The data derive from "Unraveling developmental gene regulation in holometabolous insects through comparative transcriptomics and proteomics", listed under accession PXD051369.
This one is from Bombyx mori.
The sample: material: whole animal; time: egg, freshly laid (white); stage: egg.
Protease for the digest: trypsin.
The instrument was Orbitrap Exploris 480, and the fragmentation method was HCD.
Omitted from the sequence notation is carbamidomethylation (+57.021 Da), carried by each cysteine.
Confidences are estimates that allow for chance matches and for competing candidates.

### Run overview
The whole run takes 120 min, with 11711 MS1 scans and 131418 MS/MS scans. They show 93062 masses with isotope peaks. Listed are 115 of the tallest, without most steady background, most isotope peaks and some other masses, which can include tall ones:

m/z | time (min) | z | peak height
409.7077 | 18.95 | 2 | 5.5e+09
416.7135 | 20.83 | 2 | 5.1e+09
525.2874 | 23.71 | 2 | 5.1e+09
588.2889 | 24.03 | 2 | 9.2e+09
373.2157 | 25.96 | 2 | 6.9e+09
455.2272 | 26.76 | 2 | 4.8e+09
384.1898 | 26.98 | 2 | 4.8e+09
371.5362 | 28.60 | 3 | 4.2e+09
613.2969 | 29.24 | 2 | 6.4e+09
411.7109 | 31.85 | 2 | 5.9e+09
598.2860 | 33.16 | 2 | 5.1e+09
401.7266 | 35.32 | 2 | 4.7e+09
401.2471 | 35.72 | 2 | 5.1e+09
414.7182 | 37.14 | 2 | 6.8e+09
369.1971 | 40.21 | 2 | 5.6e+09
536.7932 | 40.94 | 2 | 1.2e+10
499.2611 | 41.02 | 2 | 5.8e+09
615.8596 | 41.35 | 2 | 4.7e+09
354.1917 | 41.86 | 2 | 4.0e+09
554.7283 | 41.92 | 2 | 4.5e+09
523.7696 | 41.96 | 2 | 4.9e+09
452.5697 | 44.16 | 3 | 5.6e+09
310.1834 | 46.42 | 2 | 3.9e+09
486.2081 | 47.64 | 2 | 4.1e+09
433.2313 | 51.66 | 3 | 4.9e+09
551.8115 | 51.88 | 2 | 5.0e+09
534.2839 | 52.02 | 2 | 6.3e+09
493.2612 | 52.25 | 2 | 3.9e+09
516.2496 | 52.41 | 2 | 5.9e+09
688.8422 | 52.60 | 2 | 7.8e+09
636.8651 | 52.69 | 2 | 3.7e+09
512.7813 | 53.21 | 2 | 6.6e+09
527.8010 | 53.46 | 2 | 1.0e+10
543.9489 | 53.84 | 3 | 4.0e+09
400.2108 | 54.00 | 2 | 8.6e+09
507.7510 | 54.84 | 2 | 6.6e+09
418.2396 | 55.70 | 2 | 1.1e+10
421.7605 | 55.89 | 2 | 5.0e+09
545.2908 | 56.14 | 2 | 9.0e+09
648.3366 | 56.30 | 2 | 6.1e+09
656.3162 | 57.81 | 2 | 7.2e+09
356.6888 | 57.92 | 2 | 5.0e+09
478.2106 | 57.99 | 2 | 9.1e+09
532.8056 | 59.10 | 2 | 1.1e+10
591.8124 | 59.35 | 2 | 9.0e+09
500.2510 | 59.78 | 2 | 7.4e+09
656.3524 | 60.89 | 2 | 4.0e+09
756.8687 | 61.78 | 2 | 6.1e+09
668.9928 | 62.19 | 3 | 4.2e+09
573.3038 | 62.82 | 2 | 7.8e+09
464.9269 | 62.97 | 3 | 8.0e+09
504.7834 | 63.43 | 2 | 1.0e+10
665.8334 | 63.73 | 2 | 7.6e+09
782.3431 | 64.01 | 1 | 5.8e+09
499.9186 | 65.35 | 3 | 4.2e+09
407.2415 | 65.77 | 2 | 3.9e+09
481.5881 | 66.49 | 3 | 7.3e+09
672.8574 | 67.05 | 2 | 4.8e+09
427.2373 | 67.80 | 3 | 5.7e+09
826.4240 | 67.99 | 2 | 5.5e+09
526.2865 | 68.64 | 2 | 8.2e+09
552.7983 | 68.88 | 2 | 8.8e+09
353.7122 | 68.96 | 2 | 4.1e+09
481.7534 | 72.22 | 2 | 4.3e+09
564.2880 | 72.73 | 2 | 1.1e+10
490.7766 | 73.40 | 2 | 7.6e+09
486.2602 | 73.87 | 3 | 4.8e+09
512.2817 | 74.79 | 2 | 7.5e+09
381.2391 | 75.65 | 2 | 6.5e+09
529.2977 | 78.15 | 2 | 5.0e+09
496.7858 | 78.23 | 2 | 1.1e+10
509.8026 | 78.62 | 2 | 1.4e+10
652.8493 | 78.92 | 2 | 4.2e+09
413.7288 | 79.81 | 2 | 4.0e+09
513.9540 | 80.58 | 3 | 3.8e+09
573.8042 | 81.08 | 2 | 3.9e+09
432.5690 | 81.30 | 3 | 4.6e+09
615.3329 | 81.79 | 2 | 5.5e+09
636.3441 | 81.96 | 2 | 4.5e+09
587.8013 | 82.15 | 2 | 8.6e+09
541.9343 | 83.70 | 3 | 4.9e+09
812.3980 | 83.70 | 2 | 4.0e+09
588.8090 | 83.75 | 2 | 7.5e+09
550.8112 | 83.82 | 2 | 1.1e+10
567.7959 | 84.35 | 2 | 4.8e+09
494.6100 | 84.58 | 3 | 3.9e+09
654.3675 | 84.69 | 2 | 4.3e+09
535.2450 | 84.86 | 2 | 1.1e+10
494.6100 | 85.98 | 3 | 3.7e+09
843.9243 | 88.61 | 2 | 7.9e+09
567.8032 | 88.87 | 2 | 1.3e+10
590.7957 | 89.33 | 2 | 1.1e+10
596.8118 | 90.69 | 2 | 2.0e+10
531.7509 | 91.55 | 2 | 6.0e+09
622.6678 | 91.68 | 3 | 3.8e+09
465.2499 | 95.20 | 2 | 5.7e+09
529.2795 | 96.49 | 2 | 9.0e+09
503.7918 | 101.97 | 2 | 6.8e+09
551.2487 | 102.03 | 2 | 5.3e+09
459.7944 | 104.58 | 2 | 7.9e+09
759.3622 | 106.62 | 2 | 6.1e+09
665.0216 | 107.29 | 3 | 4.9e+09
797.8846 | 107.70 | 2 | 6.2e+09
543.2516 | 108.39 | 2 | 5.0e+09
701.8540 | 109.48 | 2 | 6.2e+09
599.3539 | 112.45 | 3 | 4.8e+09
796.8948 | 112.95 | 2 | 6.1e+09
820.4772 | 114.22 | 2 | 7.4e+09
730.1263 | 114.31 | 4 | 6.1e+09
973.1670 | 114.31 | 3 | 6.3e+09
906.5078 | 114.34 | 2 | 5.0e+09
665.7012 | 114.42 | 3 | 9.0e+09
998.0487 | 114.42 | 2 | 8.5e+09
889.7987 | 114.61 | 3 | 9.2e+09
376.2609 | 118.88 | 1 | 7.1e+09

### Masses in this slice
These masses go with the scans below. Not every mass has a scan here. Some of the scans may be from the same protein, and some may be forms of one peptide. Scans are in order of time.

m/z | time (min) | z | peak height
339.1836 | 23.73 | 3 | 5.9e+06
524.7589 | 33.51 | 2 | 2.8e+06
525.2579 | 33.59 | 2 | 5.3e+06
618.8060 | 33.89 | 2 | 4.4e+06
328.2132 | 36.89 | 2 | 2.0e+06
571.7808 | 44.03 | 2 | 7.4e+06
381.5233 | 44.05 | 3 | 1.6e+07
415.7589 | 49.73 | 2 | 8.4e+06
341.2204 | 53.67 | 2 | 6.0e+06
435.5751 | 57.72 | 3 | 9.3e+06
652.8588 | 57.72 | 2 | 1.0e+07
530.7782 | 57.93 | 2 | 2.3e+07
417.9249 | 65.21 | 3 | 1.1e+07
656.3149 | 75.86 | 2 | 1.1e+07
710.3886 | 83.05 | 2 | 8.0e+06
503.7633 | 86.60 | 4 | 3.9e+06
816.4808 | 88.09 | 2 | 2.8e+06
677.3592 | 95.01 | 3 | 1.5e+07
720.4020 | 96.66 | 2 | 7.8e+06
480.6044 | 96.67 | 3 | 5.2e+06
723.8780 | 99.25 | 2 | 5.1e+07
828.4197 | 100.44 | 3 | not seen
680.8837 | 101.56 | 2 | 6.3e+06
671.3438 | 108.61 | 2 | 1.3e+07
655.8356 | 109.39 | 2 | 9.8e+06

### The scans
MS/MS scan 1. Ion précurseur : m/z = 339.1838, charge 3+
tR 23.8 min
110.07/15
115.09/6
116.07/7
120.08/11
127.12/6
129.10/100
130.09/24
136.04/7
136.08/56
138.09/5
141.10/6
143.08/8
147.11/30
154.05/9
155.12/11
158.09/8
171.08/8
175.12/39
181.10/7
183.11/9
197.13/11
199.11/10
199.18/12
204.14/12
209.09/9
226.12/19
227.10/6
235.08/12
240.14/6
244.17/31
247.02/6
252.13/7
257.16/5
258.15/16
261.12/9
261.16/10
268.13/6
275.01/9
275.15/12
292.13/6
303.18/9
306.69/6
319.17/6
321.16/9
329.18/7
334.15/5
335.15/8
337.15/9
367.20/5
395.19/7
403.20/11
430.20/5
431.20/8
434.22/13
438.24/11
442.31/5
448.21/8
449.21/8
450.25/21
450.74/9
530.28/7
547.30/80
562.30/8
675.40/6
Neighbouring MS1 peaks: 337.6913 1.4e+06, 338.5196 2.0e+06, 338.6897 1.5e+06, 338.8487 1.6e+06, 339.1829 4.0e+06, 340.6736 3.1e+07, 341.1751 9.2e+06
Peak identities: 175.12 y1+ +R, 303.18 y2+ +Q, 450.25 y3+ +F, 547.30 y4+ +P, 675.40 y5+ +K, 227.10 b2+ +PE, 158.09 y1-NH3+, 530.28 y4-NH3+, 450.74 y7-H2O++, 209.09 b2-H2O+, 226.12 b4-H2O++, 199.11 a2+, 120.08 imm F
Match: PENKPFQR
P(correct): 0.99
Protein: Aminopeptidase (101743240, I3VR81)

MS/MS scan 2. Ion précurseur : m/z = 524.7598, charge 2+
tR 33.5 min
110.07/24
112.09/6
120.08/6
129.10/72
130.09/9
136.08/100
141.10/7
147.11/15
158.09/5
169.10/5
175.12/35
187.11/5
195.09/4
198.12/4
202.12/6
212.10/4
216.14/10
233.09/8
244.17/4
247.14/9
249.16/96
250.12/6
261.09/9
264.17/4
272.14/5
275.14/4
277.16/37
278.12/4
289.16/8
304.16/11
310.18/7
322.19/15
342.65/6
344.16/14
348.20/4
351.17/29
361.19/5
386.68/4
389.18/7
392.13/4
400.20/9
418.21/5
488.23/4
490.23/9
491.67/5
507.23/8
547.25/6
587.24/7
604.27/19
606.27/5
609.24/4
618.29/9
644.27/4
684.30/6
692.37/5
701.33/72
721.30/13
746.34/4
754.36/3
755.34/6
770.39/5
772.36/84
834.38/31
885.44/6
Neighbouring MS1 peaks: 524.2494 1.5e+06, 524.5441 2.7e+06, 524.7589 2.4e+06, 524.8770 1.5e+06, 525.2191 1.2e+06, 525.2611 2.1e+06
Peak identities: 175.12 y1+ +R, 304.16 y2+ +E, 490.23 y4+ +GE, 604.27 y5+ +N, 701.33 y6+ +P, 351.17 y6++, 772.36 y7+ +A, 386.68 y7++, 885.44 y8+ +I, 277.16 b2+ +YI, 348.20 b3+ +A, 158.09 y1-NH3+, 587.24 y5-NH3+, 684.30 y6-NH3+, 342.65 y6-NH3++, 754.36 y7-H2O+, 755.34 y7-NH3+, 249.16 a2+, 141.10 int. AP-CO, 169.10 int. AP, 212.10 int. PN, 112.09 imm R-NH3, 136.08 imm Y
Match: YIAPNGEER
P(correct): 0.99
Protein: Aminopeptidase (101743240, I3VR81)

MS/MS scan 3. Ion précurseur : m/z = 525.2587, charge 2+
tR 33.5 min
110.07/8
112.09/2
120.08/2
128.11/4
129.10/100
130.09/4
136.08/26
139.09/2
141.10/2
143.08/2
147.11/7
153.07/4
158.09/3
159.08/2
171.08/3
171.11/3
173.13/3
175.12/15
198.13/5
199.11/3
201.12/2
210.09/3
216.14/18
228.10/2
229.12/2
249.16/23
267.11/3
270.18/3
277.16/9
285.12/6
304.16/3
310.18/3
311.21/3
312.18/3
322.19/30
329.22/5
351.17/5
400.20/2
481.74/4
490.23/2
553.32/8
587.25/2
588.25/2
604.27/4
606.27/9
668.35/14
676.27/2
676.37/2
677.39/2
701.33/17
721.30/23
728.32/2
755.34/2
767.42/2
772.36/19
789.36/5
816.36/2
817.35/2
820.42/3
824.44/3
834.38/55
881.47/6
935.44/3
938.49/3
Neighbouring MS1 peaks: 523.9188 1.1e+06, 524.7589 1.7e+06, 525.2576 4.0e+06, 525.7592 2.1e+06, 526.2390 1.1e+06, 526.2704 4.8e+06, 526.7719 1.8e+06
Peak identities: 175.12 y1+ +R, 304.16 y2+ +E, 490.23 y4+ +GE, 604.27 y5+ +N, 701.33 y6+ +P, 351.17 y6++, 772.36 y7+ +A, 277.16 b2+ +YI, 158.09 y1-NH3+, 755.34 y7-NH3+, 249.16 a2+, 112.09 imm R-NH3, 136.08 imm Y
Match: YIAPNGEER as its M+1 isotope
P(correct): 0.99
Protein: Aminopeptidase (101743240, I3VR81)

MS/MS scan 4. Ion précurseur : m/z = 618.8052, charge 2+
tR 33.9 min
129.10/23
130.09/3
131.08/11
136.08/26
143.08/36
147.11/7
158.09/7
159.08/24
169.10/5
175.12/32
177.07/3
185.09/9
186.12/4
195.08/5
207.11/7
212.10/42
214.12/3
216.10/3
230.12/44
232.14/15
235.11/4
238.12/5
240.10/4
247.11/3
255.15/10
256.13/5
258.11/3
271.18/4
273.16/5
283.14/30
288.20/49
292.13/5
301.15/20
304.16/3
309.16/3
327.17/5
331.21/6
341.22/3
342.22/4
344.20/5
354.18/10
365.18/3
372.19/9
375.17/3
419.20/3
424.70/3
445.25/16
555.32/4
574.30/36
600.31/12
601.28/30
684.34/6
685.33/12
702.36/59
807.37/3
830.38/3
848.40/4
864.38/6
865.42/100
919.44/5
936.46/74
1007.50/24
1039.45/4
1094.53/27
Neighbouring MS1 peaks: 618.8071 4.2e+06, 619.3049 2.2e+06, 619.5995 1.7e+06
Peak identities: 175.12 y1+ +R, 232.14 y2+ +G, 331.21 y3+ +V, 445.25 y4+ +N, 574.30 y5+ +E, 702.36 y6+ +Q, 865.42 y7+ +Y, 936.46 y8+ +A, 1007.50 y9+ +A, 1094.53 y10+ +S, 143.08 b2+ +AA, 230.12 b3+ +S, 301.15 b4+ +A, 372.19 b5+ +A, 158.09 y1-NH3+, 684.34 y6-H2O+, 685.33 y6-NH3+, 848.40 y7-NH3+, 424.70 y7-NH3++, 919.44 y8-NH3+, 212.10 b3-H2O+, 283.14 b4-H2O+, 354.18 b5-H2O+, 273.16 a4+, 344.20 a5+, 131.08 int. AS-CO, 159.08 int. AS, 186.12 int. NV-CO, 207.11 int. AY-CO, 214.12 int. NV, 235.11 int. AY, 240.10 int. QE-H2O, 258.11 int. QE, 292.13 int. YQ, 136.08 imm Y
Match: AASAAYQENVGR
P(correct): 0.99
Protein: Tubulin-specific chaperone D (A0A8R2QY40)

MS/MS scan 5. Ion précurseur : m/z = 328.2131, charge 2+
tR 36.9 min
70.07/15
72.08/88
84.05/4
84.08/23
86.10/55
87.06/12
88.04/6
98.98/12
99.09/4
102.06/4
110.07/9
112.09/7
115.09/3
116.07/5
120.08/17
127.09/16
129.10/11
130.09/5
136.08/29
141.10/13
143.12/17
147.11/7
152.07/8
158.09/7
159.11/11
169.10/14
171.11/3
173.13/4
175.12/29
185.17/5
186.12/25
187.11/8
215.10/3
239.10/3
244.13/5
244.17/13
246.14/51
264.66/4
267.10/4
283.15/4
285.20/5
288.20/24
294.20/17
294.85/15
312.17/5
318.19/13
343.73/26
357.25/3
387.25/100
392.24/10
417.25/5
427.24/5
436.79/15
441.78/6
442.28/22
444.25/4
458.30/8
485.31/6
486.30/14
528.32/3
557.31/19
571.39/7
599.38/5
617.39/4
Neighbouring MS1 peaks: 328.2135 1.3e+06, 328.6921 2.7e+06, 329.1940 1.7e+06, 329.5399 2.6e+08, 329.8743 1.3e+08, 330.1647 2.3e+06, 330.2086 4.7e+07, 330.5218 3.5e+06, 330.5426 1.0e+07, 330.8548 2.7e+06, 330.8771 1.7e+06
Peak identities: 147.11 y1+ +K, 244.17 y2+ +P, 357.25 y3+ +L, 485.31 y5+ +GA, 171.11 b2+ +AV, 129.10 y1-H2O+, 130.09 y1-NH3+, 143.12 a2+, 70.07 imm P, 72.08 imm V, 84.08 imm K-NH3, 86.10 imm L/I
Match: AVGALPK
P(correct): 0.45
Protein: Tubulin-specific chaperone D (A0A8R2QY40), if the peptide is right

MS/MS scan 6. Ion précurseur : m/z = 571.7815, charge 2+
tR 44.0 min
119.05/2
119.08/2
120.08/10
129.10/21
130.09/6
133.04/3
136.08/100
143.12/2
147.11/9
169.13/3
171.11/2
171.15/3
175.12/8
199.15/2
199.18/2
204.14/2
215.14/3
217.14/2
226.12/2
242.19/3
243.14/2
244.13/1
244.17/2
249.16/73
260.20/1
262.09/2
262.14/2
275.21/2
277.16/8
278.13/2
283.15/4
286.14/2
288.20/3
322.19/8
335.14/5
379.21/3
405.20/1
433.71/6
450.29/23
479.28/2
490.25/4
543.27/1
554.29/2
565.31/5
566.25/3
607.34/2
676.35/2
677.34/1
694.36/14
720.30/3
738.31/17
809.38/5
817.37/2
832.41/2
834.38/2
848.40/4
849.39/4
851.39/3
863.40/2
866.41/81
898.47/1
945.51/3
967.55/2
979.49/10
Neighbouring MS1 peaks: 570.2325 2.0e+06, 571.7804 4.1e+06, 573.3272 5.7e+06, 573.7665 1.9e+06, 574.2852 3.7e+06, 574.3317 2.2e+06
Peak identities: 147.11 y1+ +K, 450.29 y3+ +FR, 565.31 y4+ +D, 694.36 y5+ +E, 809.38 y6+ +D, 405.20 y6++, 866.41 y7+ +G, 433.71 y7++, 979.49 y8+ +I, 490.25 y8++, 277.16 b2+ +YI, 129.10 y1-H2O+, 130.09 y1-NH3+, 676.35 y5-H2O+, 677.34 y5-NH3+, 848.40 y7-H2O+, 249.16 a2+, 143.12 int. IG-CO, 171.11 int. IG, 286.14 int. IGD, 120.08 imm F, 136.08 imm Y
Match: YIGDEDFRK
P(correct): 0.99
Protein: Aminopeptidase (101743240, I3VR81)

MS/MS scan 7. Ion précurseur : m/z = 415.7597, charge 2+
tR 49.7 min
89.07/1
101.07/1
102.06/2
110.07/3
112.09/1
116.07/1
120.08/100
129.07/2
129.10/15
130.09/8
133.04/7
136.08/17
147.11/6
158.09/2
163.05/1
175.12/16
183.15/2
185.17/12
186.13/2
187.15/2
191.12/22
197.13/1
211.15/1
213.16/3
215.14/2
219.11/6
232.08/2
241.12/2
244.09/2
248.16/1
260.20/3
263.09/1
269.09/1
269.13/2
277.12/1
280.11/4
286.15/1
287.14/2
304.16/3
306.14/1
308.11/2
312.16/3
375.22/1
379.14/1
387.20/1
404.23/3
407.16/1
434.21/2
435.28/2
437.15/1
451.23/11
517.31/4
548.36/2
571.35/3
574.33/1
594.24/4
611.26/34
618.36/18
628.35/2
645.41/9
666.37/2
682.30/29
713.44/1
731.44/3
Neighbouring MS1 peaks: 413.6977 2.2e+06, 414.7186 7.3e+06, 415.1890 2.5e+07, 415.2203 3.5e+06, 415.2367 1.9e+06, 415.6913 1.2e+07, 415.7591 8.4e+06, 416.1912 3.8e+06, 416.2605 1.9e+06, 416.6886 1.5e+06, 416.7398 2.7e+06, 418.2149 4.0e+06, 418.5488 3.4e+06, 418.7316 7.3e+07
Peak identities: 175.12 y1+ +R, 404.23 y3+ +TQ, 517.31 y4+ +L, 618.36 y5+ +T, 731.44 y6+ +L, 213.16 b2+ +VL, 158.09 y1-NH3+, 387.20 y3-NH3+, 713.44 y6-H2O+, 185.17 a2+, 101.07 imm Q, 112.09 imm R-NH3
Match: VLTLTQR
P(correct): 0.99
Protein: Aminopeptidase (101743240, I3VR81)

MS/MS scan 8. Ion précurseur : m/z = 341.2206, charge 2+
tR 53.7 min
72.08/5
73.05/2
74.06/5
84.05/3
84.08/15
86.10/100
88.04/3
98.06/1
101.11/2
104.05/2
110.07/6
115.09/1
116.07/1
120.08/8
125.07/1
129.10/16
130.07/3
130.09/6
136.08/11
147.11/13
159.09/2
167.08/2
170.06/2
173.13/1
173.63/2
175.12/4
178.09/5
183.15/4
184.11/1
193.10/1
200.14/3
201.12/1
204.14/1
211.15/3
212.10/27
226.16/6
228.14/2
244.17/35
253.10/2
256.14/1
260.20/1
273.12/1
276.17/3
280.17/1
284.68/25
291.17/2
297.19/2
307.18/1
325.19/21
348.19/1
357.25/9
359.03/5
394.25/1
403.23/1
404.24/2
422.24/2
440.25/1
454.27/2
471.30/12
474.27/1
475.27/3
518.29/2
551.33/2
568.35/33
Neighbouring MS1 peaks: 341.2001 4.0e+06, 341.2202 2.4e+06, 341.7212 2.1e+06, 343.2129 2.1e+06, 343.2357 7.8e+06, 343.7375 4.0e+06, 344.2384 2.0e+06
Peak identities: 147.11 y1+ +K, 244.17 y2+ +P, 357.25 y3+ +L, 98.06 b1+ +(+26)-A, 325.19 b4+ +VGA, 129.10 y1-H2O+, 130.09 y1-NH3+, 307.18 b4-H2O+, 226.16 a3+, 297.19 a4+, 183.15 int. LP-CO, 211.15 int. LP, 228.14 int. VGA, 72.08 imm V, 84.08 imm K-NH3, 86.10 imm L/I, 101.11 imm K
Match: (+26)-AVGALPK
P(correct): 0.70
Protein: Tubulin-specific chaperone D (A0A8R2QY40), if the peptide is right

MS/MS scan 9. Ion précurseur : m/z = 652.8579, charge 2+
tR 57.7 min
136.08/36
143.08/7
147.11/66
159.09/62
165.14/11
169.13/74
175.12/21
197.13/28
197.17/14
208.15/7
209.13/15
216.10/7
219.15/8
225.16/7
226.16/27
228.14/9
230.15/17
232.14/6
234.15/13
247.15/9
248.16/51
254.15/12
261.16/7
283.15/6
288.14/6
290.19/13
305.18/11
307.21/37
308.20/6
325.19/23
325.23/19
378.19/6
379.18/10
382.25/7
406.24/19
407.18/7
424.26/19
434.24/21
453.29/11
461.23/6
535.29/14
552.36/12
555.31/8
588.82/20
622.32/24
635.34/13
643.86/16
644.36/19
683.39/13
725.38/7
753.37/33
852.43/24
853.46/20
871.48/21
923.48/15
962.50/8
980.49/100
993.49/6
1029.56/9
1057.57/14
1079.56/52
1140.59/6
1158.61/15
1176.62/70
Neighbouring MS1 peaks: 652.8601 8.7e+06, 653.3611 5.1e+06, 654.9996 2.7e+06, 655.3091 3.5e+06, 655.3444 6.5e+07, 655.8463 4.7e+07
Peak identities: 147.11 y1+ +K, 248.16 y2+ +T, 434.24 y3+ +W, 535.29 y4+ +T, 622.32 y5+ +S, 753.37 y6+ +M, 852.43 y7+ +V, 923.48 y8+ +A, 980.49 y9+ +G, 1079.56 y10+ +V, 1176.62 y11+ +P, 588.82 y11++, 226.16 b2+ +KP, 325.23 b3+ +V, 382.25 b4+ +G, 453.29 b5+ +A, 552.36 b6+ +V, 683.39 b7+ +M, 871.48 b9+ +ST, 1057.57 b10+ +W, 1158.61 b11+ +T, 230.15 y2-H2O+, 962.50 y9-H2O+, 208.15 b2-H2O+, 209.13 b2-NH3+, 307.21 b3-H2O+, 308.20 b3-NH3+, 853.46 b9-H2O+, 1140.59 b11-H2O+, 1029.56 a10+, 643.86 precursor-H2O++, 644.36 precursor-NH3++, 169.13 int. PV-CO, 197.13 int. PV, 228.14 int. VGA, 254.15 int. PVG, 288.14 int. TW, 325.19 int. PVGA, 424.26 int. PVGAV, 159.09 imm W
Match: KPVGAVMSTWTK
P(correct): 0.99
Protein: Aminopeptidase (101743240, I3VR81)

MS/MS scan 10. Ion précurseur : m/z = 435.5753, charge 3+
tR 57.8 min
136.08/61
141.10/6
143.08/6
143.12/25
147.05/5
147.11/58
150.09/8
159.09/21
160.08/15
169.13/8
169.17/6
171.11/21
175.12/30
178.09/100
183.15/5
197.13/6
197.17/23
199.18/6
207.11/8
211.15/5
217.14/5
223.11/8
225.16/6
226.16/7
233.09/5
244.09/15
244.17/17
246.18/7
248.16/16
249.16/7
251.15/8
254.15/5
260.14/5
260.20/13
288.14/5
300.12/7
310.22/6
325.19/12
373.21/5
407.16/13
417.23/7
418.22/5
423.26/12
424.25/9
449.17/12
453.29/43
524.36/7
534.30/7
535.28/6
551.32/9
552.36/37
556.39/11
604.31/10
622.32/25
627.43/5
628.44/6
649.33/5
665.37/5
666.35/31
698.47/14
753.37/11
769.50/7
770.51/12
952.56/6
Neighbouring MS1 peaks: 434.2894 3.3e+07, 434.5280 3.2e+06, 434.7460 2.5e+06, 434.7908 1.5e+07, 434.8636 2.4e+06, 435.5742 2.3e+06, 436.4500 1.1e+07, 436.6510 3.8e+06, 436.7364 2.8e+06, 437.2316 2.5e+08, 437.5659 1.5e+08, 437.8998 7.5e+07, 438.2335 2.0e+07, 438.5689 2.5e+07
Same neutral mass as scan 9, at another charge and at about the same time. The peaks in common include scan 9's b2+, b5+, b6+, y1+, y2+, y5+ and y6+.
Peak identities: 147.11 y1+ +K, 248.16 y2+ +T, 622.32 y5+ +STW, 753.37 y6+ +M, 226.16 b2+ +KP, 453.29 b5+ +VGA, 552.36 b6+ +V, 604.31 y5-H2O+, 524.36 a6+, 254.15 int. PVG, 325.19 int. PVGA, 159.09 imm W
Match: KPVGAVMSTWTK
P(correct): 0.99
Protein: Aminopeptidase (101743240, I3VR81)

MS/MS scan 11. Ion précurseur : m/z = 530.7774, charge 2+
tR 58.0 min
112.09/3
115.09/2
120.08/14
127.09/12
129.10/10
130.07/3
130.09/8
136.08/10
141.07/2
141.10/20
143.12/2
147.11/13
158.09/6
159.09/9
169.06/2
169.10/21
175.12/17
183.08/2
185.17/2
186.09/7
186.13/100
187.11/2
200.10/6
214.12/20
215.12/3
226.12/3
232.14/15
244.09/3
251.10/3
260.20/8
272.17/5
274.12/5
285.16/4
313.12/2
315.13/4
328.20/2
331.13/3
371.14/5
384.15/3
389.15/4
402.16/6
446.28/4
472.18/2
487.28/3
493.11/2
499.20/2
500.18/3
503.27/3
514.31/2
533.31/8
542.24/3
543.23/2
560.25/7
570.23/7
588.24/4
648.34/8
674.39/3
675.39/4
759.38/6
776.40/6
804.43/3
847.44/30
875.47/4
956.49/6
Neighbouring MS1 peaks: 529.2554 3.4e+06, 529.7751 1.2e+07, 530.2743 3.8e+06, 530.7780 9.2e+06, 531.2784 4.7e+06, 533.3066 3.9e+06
Peak identities: 147.11 y1+ +K, 260.20 y2+ +I, 446.28 y3+ +W, 533.31 y4+ +S, 648.34 y5+ +D, 776.40 y6+ +Q, 847.44 y7+ +A, 214.12 b2+ +NV, 285.16 b3+ +A, 129.10 y1-H2O+, 130.09 y1-NH3+, 759.38 y6-NH3+, 186.13 a2+, 200.10 int. AQ, 244.09 int. QD, 274.12 int. SW, 313.12 int. QDS-H2O, 315.13 int. AQD, 331.13 int. QDS, 371.14 int. DSW-H2O, 389.15 int. DSW, 402.16 int. AQDS, 159.09 imm W
Match: NVAQDSWIK
P(correct): 0.99
Protein: Aminopeptidase (101743240, I3VR81)

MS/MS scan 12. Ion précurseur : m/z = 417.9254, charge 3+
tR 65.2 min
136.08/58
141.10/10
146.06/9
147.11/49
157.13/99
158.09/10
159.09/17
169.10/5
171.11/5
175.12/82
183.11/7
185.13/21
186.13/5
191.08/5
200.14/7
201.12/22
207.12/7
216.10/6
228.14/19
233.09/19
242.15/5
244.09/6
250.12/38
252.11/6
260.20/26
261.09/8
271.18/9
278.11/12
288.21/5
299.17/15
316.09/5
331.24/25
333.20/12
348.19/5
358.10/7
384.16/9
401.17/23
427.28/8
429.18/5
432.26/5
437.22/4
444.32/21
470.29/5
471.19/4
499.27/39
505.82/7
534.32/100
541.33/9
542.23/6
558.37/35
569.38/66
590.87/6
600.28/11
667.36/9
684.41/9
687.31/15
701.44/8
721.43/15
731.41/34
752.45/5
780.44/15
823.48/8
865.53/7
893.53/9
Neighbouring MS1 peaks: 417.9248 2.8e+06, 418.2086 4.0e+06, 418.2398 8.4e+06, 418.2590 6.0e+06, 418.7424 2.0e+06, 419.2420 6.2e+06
Peak identities: 175.12 y1+ +R, 288.21 y2+ +L, 569.38 y5+ +PAL, 684.41 y6+ +D, 470.29 y8++ +VR, 505.82 y9++ +A, 534.32 y10++ +G, 590.87 y11++ +L, 185.13 b2+ +AL, 242.15 b3+ +G, 780.44 b8+, 158.09 y1-NH3+, 271.18 y2-NH3+, 823.48 y7-NH3+, 333.20 b7-H2O++, 157.13 a2+, 752.45 a8+, 141.10 int. PA-CO, 169.10 int. PA, 171.11 int. LG, 228.14 int. GAV
Match: ALGAVRDPALLR
P(correct): 0.99
Protein: Aminopeptidase (101743240, I3VR81)
Likely co-fragmented peptide: NYNLALK (2+), giving 147.11 y1+, 260.20 y2+, 278.11 b2+, 331.24 y3+, 444.32 y4+, 558.37 y5+, 721.43 y6+

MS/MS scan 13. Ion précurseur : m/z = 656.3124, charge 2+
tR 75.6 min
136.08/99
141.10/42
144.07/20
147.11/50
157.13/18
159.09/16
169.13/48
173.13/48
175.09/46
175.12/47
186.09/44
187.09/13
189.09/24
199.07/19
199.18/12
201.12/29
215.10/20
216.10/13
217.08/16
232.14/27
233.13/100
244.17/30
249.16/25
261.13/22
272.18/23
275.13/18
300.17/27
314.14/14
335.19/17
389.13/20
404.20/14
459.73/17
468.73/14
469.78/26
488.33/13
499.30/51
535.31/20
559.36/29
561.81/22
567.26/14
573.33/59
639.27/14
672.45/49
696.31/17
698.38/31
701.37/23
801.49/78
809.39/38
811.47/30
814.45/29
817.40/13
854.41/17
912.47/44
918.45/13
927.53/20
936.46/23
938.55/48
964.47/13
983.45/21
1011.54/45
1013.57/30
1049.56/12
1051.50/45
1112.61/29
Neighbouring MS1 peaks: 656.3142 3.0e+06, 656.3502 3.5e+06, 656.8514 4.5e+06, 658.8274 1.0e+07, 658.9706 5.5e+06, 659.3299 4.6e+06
Peak identities: 147.11 y1+ +K, 573.33 y5+, 817.40 y7+ +ED, 964.47 y8+ +F, 1051.50 y9+ +S, 261.13 b2+ +M(ox)I, 233.13 a2+
Match: M(ox)ISFEDPDTIK
P(correct): 0.99
Protein: Aminopeptidase (101743240, I3VR81)

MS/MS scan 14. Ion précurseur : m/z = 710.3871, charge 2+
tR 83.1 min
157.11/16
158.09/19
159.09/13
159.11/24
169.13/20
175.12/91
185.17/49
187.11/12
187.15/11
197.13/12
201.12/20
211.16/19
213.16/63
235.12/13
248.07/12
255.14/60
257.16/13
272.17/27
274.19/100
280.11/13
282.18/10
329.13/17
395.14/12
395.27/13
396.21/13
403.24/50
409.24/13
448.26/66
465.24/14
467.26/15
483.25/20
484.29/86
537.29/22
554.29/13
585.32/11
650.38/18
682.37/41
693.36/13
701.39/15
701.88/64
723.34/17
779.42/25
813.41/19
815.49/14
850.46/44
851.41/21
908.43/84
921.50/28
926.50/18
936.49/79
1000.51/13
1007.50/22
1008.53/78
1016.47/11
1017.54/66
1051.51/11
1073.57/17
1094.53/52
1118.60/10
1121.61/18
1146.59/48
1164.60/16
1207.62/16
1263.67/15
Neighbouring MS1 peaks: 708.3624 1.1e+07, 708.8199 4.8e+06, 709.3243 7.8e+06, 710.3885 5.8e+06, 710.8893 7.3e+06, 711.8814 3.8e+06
Peak identities: 175.12 y1+ +R, 274.19 y2+ +V, 403.24 y3+ +E, 936.49 y8+, 1051.51 y9+ +D, 1164.60 y10+ +L, 1263.67 y11+ +V, 484.29 b4+, 815.49 b7+ +FAI, 1017.54 b9+ +SD, 1146.59 b10+ +E, 157.11 y1-H2O+, 158.09 y1-NH3+, 257.16 y2-NH3+, 467.26 b4-NH3+, 1000.51 b9-NH3+, 1118.60 a10+, 701.88 precursor-NH3++
Match: RVLDFAISDEVR
P(correct): 0.99
Protein: Aminopeptidase (101743240, I3VR81)

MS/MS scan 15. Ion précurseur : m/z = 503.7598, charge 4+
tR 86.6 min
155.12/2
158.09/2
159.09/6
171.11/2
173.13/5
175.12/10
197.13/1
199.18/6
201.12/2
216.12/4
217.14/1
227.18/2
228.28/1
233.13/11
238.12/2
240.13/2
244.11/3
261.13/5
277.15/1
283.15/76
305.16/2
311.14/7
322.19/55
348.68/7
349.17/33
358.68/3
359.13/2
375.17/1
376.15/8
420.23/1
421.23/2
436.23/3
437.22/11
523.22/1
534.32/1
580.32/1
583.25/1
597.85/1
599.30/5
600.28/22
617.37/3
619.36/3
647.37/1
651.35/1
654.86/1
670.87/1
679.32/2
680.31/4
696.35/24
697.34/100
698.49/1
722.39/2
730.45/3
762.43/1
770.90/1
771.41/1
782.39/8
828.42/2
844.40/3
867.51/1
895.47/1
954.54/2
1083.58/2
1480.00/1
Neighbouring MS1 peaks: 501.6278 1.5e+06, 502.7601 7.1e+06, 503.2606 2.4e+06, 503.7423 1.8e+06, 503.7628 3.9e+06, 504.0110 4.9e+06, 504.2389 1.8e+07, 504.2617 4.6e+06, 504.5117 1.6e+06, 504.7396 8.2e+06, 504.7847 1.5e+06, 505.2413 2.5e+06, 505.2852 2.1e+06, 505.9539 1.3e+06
Peak identities: 175.12 y1+ +R, 617.37 y5+, 730.45 y6+ +L, 867.51 y7+ +H, 954.54 y8+ +S, 1083.58 y9+ +E, 670.87 y11++ +EK, 770.90 y13++ +AE, 828.42 y14++ +D, 171.11 b2+ +LG, 158.09 y1-NH3+, 159.09 imm W, 771.41 y13++ M+1
Match: LGWDAEEKESHLDTLLR
P(correct): 0.90
Protein: Aminopeptidase (101743240, I3VR81)

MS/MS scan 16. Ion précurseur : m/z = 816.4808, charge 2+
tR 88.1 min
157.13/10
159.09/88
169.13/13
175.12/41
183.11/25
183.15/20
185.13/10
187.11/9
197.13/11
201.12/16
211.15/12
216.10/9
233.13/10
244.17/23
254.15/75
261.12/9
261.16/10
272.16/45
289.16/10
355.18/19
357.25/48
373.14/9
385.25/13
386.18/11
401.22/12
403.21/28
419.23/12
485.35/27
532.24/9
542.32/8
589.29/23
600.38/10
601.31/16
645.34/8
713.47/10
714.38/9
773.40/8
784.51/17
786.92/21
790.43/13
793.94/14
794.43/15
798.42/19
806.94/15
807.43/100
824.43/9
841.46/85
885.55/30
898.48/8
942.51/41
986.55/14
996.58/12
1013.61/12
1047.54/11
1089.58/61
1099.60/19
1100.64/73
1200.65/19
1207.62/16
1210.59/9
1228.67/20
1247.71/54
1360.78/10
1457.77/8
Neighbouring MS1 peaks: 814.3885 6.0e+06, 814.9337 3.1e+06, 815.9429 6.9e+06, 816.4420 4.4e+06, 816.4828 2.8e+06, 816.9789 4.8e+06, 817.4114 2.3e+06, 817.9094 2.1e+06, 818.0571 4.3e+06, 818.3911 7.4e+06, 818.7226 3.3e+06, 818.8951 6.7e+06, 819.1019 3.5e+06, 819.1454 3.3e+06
Peak identities: 357.25 y3+ +PLK, 485.35 y4+ +K, 600.38 y5+ +D, 713.47 y6+ +L, 784.51 y7+ +A, 885.55 y8+ +T, 1013.61 y9+ +Q, 1100.64 y10+ +S, 1247.71 y11+ +F, 1360.78 y12+ +L, 201.12 b2+ +LS, 272.16 b3+ +A, 385.25 b4+ +L, 996.58 y9-NH3+, 542.32 y10-NH3++, 183.11 b2-H2O+, 254.15 b3-H2O+, 244.17 a3+, 419.23 int. SALF
Match: LSALFSQTALDKPLK
P(correct): 0.90
Protein: Aminopeptidase (101743240, I3VR81)

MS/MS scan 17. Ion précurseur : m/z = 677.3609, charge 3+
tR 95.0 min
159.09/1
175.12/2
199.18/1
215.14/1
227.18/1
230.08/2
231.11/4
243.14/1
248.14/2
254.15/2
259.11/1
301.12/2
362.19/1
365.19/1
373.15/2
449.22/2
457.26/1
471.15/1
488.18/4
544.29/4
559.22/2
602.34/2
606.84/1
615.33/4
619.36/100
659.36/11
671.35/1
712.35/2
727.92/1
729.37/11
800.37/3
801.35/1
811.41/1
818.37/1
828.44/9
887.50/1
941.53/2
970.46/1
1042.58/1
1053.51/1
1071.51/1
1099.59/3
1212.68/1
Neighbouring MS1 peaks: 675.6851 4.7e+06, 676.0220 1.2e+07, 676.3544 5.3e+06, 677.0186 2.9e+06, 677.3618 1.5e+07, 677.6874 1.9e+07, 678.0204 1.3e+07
Peak identities: 175.12 y1+ +R, 729.37 b7+, 828.44 b8+ +V, 727.92 b13++, 712.35 b7-NH3+, 811.41 b8-NH3+, 671.35 precursor-H2O+++
Match: VALSNM(ox)PVKQEKIADNTR
P(correct): 0.35
Protein: Aminopeptidase (101743240, I3VR81), if the peptide is right

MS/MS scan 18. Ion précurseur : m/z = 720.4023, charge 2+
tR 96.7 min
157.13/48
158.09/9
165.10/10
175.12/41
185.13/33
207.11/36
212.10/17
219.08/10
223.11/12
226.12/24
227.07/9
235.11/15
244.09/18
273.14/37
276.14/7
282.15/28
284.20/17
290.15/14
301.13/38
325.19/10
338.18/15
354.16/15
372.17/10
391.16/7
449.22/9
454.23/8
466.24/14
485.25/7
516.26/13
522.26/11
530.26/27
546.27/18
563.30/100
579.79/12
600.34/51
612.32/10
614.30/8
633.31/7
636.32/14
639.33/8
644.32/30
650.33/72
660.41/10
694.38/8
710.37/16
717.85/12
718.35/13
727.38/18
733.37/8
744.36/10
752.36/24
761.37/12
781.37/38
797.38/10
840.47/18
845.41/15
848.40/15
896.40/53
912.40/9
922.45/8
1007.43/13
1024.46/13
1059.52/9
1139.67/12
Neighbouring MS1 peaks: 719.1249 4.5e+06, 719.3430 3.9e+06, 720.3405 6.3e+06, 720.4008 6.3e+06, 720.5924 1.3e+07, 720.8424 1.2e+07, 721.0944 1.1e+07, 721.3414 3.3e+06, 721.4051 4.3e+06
Peak identities: 600.34 y5+, 1139.67 y10+, 301.13 b2+ +HY, 372.17 b3+ +A, 485.25 b4+ +L, 614.30 b5+ +E, 727.38 b6+ +L, 840.47 b7+ +I, 354.16 b3-H2O+, 273.14 a2+
Match: HYALELIPNLEK
P(correct): 0.99
Protein: Aminopeptidase (101743240, I3VR81)
Likely co-fragmented peptide: AIVM(ox)AHAPDHVEFSVSFQDMSPQYR (4+), giving 175.12 y1+, 185.13 b2+, 284.20 b3+, 338.18 y2+, 466.24 y3+, 563.30 y4+, 639.33 b6+, 650.33 y5+, 710.37 b7+, 781.37 y6+, 896.40 y7+, 922.45 b9+, 1024.46 y8+, 1059.52 b10+

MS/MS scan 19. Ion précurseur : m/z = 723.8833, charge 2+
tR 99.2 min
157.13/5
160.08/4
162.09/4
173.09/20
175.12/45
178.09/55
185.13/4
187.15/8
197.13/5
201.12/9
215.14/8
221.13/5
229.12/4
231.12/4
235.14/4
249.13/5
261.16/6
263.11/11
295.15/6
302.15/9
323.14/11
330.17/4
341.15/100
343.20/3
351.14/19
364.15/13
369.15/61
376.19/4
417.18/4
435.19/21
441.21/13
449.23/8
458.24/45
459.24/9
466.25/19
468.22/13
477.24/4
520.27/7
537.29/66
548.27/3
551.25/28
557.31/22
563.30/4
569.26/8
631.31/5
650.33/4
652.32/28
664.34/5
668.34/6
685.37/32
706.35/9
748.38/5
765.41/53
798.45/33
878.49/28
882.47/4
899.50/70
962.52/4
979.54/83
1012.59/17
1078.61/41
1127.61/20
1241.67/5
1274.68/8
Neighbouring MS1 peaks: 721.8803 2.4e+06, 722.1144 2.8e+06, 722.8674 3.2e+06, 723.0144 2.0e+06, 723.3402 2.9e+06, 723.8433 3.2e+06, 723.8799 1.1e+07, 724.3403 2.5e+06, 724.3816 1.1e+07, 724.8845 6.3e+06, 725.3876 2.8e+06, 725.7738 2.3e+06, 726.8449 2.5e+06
Peak identities: 175.12 y1+ +R, 458.24 y4+ +PAD, 557.31 y5+ +V, 685.37 y6+ +Q, 798.45 y7+ +L, 899.50 y8+ +T, 1012.59 y9+ +I, 1127.61 y10+ +D, 1274.68 y11+ +F, 173.09 b2+ +AT, 435.19 b4+ +FD, 548.27 b5+ +I, 441.21 y4-NH3+, 668.34 y6-NH3+, 882.47 y8-NH3+, 302.15 b3-H2O+, 417.18 b4-H2O+, 631.31 b6-H2O+, 330.17 int. DIT, 343.20 int. TLQ, 364.15 int. TFD, 376.19 int. FDI, 477.24 int. TFDI
Match: ATFDITLQVPADR
P(correct): 0.90
Protein: Aminopeptidase (101743240, I3VR81)

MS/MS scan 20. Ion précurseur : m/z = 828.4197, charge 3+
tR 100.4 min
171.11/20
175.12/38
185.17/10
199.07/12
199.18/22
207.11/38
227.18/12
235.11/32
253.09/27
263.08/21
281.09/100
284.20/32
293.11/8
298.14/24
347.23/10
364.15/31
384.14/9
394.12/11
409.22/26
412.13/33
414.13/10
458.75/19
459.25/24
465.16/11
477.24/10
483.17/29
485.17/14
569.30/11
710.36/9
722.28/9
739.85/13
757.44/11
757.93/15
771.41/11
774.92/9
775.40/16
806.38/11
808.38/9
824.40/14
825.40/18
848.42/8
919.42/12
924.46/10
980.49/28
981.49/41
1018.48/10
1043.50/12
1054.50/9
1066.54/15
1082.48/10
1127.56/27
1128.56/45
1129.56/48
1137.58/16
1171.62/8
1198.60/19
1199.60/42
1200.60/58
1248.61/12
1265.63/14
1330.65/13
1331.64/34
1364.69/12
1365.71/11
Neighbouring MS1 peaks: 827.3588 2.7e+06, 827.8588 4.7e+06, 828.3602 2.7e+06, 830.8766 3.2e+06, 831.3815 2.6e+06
Peak identities: 347.23 y3+ +SLK, 771.41 y7+, 1066.54 y10+ +GHT, 1137.58 y11+ +A, 1265.63 y12+ +Q, 774.92 y15++ +ALV, 1043.50 y19++, 171.11 b2+ +LG, 284.20 b3+ +L, 1248.61 y12-NH3+
Match: LGLLDDCFALVQAGHTHTADSLK as its M+1 isotope
P(correct): 0.90
Protein: Aminopeptidase (101743240, I3VR81)

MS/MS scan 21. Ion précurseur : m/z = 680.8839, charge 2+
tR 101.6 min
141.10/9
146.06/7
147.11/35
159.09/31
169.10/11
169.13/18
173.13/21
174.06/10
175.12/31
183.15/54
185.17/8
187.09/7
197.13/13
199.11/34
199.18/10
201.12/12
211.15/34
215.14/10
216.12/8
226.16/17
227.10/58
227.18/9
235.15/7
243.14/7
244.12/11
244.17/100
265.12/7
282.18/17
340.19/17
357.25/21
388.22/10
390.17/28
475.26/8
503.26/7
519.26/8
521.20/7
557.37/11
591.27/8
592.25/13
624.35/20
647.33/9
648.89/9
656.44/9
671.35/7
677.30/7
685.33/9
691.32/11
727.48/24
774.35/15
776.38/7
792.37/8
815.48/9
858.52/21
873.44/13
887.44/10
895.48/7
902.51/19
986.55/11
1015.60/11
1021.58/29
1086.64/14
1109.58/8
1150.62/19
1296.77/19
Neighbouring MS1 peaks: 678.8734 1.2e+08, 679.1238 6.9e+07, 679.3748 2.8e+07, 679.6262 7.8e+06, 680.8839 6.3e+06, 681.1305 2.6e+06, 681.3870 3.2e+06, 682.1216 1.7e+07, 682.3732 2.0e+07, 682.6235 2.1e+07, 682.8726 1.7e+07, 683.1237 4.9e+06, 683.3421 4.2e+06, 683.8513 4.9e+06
Peak identities: 147.11 y1+ +K, 244.17 y2+ +P, 357.25 y3+ +L, 557.37 y5+ +TV, 656.44 y6+ +V, 727.48 y7+ +A, 858.52 y8+ +M, 1021.58 y9+ +Y, 1150.62 y10+ +E, 624.35 y11++ +P, 211.15 b2+ +LP, 340.19 b3+ +E, 503.26 b4+ +Y, 226.16 y2-H2O+, 887.44 b8-H2O+, 183.15 a2+, 475.26 a4+, 390.17 int. PEY, 592.25 int. PEYMA, 691.32 int. PEYMAV
Match: LPEYMAVTVLPK
P(correct): 0.99
Protein: Tubulin-specific chaperone D (A0A8R2QY40)

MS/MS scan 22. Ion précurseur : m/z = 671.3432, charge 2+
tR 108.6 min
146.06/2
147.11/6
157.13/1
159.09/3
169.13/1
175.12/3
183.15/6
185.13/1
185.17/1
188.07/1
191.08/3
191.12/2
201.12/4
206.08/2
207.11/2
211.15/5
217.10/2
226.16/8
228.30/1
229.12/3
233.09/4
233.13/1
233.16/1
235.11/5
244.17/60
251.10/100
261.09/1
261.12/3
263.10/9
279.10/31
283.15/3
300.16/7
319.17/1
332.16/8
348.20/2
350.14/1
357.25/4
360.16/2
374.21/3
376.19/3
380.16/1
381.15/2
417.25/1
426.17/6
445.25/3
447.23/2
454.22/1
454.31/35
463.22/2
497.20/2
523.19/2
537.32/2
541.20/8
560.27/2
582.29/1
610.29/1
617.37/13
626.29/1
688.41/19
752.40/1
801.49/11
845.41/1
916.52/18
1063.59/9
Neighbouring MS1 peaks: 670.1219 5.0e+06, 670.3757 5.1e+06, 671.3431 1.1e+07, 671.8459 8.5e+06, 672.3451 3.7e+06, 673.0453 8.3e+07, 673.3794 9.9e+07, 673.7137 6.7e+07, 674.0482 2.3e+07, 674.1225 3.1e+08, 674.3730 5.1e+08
Peak identities: 147.11 y1+ +K, 244.17 y2+ +P, 357.25 y3+ +L, 454.31 y4+ +P, 617.37 y5+ +Y, 688.41 y6+ +A, 801.49 y7+ +I, 916.52 y8+ +D, 1063.59 y9+ +F, 279.10 b2+ +DY, 426.17 b3+ +F, 541.20 b4+ +D, 226.16 y2-H2O+, 261.09 b2-H2O+, 523.19 b4-H2O+, 251.10 a2+, 157.13 int. IA-CO, 183.15 int. PL-CO, 185.13 int. IA, 201.12 int. DI-CO, 207.11 int. AY-CO, 211.15 int. PL, 229.12 int. DI, 233.13 int. YP-CO, 235.11 int. AY, 261.12 int. YP, 263.10 int. FD, 300.16 int. DIA, 332.16 int. AYP, 348.20 int. IAY, 374.21 int. YPL, 376.19 int. FDI, 447.23 int. FDIA, 463.22 int. DIAY
Match: DYFDIAYPLPK
P(correct): 0.99
Protein: Aminopeptidase (101743240, I3VR81)

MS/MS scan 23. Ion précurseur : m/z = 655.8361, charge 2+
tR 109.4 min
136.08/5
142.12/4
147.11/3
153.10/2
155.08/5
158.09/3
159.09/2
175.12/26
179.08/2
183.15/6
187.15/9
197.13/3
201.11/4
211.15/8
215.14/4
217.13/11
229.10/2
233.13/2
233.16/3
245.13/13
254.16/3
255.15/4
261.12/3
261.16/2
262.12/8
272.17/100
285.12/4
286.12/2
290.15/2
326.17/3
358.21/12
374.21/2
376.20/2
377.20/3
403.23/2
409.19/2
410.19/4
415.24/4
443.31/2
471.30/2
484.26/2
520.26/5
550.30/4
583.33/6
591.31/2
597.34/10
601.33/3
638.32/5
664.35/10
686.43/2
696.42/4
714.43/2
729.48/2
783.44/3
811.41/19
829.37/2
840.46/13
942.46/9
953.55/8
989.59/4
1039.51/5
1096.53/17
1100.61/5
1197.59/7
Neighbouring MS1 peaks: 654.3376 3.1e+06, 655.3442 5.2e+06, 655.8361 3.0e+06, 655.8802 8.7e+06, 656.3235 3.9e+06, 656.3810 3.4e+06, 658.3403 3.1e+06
Peak identities: 175.12 y1+ +R, 290.15 y2+ +D, 403.23 y3+ +L, 550.30 y4+ +F, 664.35 y5+ +N, 811.41 y6+ +F, 942.46 y7+ +M, 1039.51 y8+ +P, 520.26 y8++, 1096.53 y9+ +G, 1197.59 y10+ +T, 215.14 b2+ +IT, 158.09 y1-NH3+, 197.13 b2-H2O+, 187.15 a2+, 286.12 int. GPM, 409.19 int. FNF
Match: ITGPMFNFLDR
P(correct): 0.99
Protein: Tubulin-specific chaperone D (A0A8R2QY40)
Likely co-fragmented peptide: IPFLGSVPIDPR (2+), giving 211.15 b2+, 272.17 y2+, 358.21 b3+, 471.30 b4+, 597.34 y5+, 714.43 b7+, 783.44 y7+, 840.46 y8+, 953.55 y9+, 1100.61 y10+

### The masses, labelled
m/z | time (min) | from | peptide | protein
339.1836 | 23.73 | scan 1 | PENKPFQR | Aminopeptidase (I3VR81)
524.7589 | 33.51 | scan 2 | YIAPNGEER | Aminopeptidase (I3VR81)
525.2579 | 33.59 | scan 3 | YIAPNGEER as its M+1 isotope | Aminopeptidase (I3VR81)
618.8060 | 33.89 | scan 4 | AASAAYQENVGR | Tubulin-specific chaperone D (A0A8R2QY40)
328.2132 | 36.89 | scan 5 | AVGALPK (only a guess) | Tubulin-specific chaperone D (A0A8R2QY40), if the peptide is right
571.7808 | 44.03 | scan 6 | YIGDEDFRK | Aminopeptidase (I3VR81)
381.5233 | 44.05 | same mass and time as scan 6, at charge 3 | YIGDEDFRK | Aminopeptidase (I3VR81)
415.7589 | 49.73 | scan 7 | VLTLTQR | Aminopeptidase (I3VR81)
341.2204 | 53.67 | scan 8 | (+26)-AVGALPK (uncertain) | Tubulin-specific chaperone D (A0A8R2QY40), if the peptide is right
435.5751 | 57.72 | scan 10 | KPVGAVMSTWTK | Aminopeptidase (I3VR81)
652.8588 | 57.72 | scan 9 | KPVGAVMSTWTK | Aminopeptidase (I3VR81)
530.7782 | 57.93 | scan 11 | NVAQDSWIK | Aminopeptidase (I3VR81)
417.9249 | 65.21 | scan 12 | ALGAVRDPALLR | Aminopeptidase (I3VR81)
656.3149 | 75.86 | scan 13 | M(ox)ISFEDPDTIK | Aminopeptidase (I3VR81)
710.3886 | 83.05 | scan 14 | RVLDFAISDEVR | Aminopeptidase (I3VR81)
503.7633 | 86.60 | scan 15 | LGWDAEEKESHLDTLLR | Aminopeptidase (I3VR81)
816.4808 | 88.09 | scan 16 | LSALFSQTALDKPLK | Aminopeptidase (I3VR81)
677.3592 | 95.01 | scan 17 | VALSNM(ox)PVKQEKIADNTR (only a guess) | Aminopeptidase (I3VR81), if the peptide is right
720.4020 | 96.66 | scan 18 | HYALELIPNLEK | Aminopeptidase (I3VR81)
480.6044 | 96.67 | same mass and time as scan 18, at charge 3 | HYALELIPNLEK | Aminopeptidase (I3VR81)
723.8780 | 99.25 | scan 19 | ATFDITLQVPADR | Aminopeptidase (I3VR81)
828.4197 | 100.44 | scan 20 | LGLLDDCFALVQAGHTHTADSLK as its M+1 isotope | Aminopeptidase (I3VR81)
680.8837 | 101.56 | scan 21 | LPEYMAVTVLPK | Tubulin-specific chaperone D (A0A8R2QY40)
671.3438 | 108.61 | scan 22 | DYFDIAYPLPK | Aminopeptidase (I3VR81)
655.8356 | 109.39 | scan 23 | ITGPMFNFLDR | Tubulin-specific chaperone D (A0A8R2QY40)

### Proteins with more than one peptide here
- Scans 1, 2, 3, 6, 7, 9, 10, 11, 12, 13, 14, 15, 16, 18, 19, 20 and 22: 15 peptides of Aminopeptidase (101743240, I3VR81). These scans cover residues 81-88, 97-108, 201-209, 235-247, 328-338, 485-493, 522-533, 552-558, 604-612, 648-670, 694-708, 722-738, 745-755 and 814-837 of its 944 residues. Scan 17 may belong here too.
- Scans 4, 21 and 23: 3 peptides of Tubulin-specific chaperone D (A0A8R2QY40). These scans cover residues 505-516, 590-601 and 1049-1059 of its 1200 residues. Scans 5 and 8 may belong here too.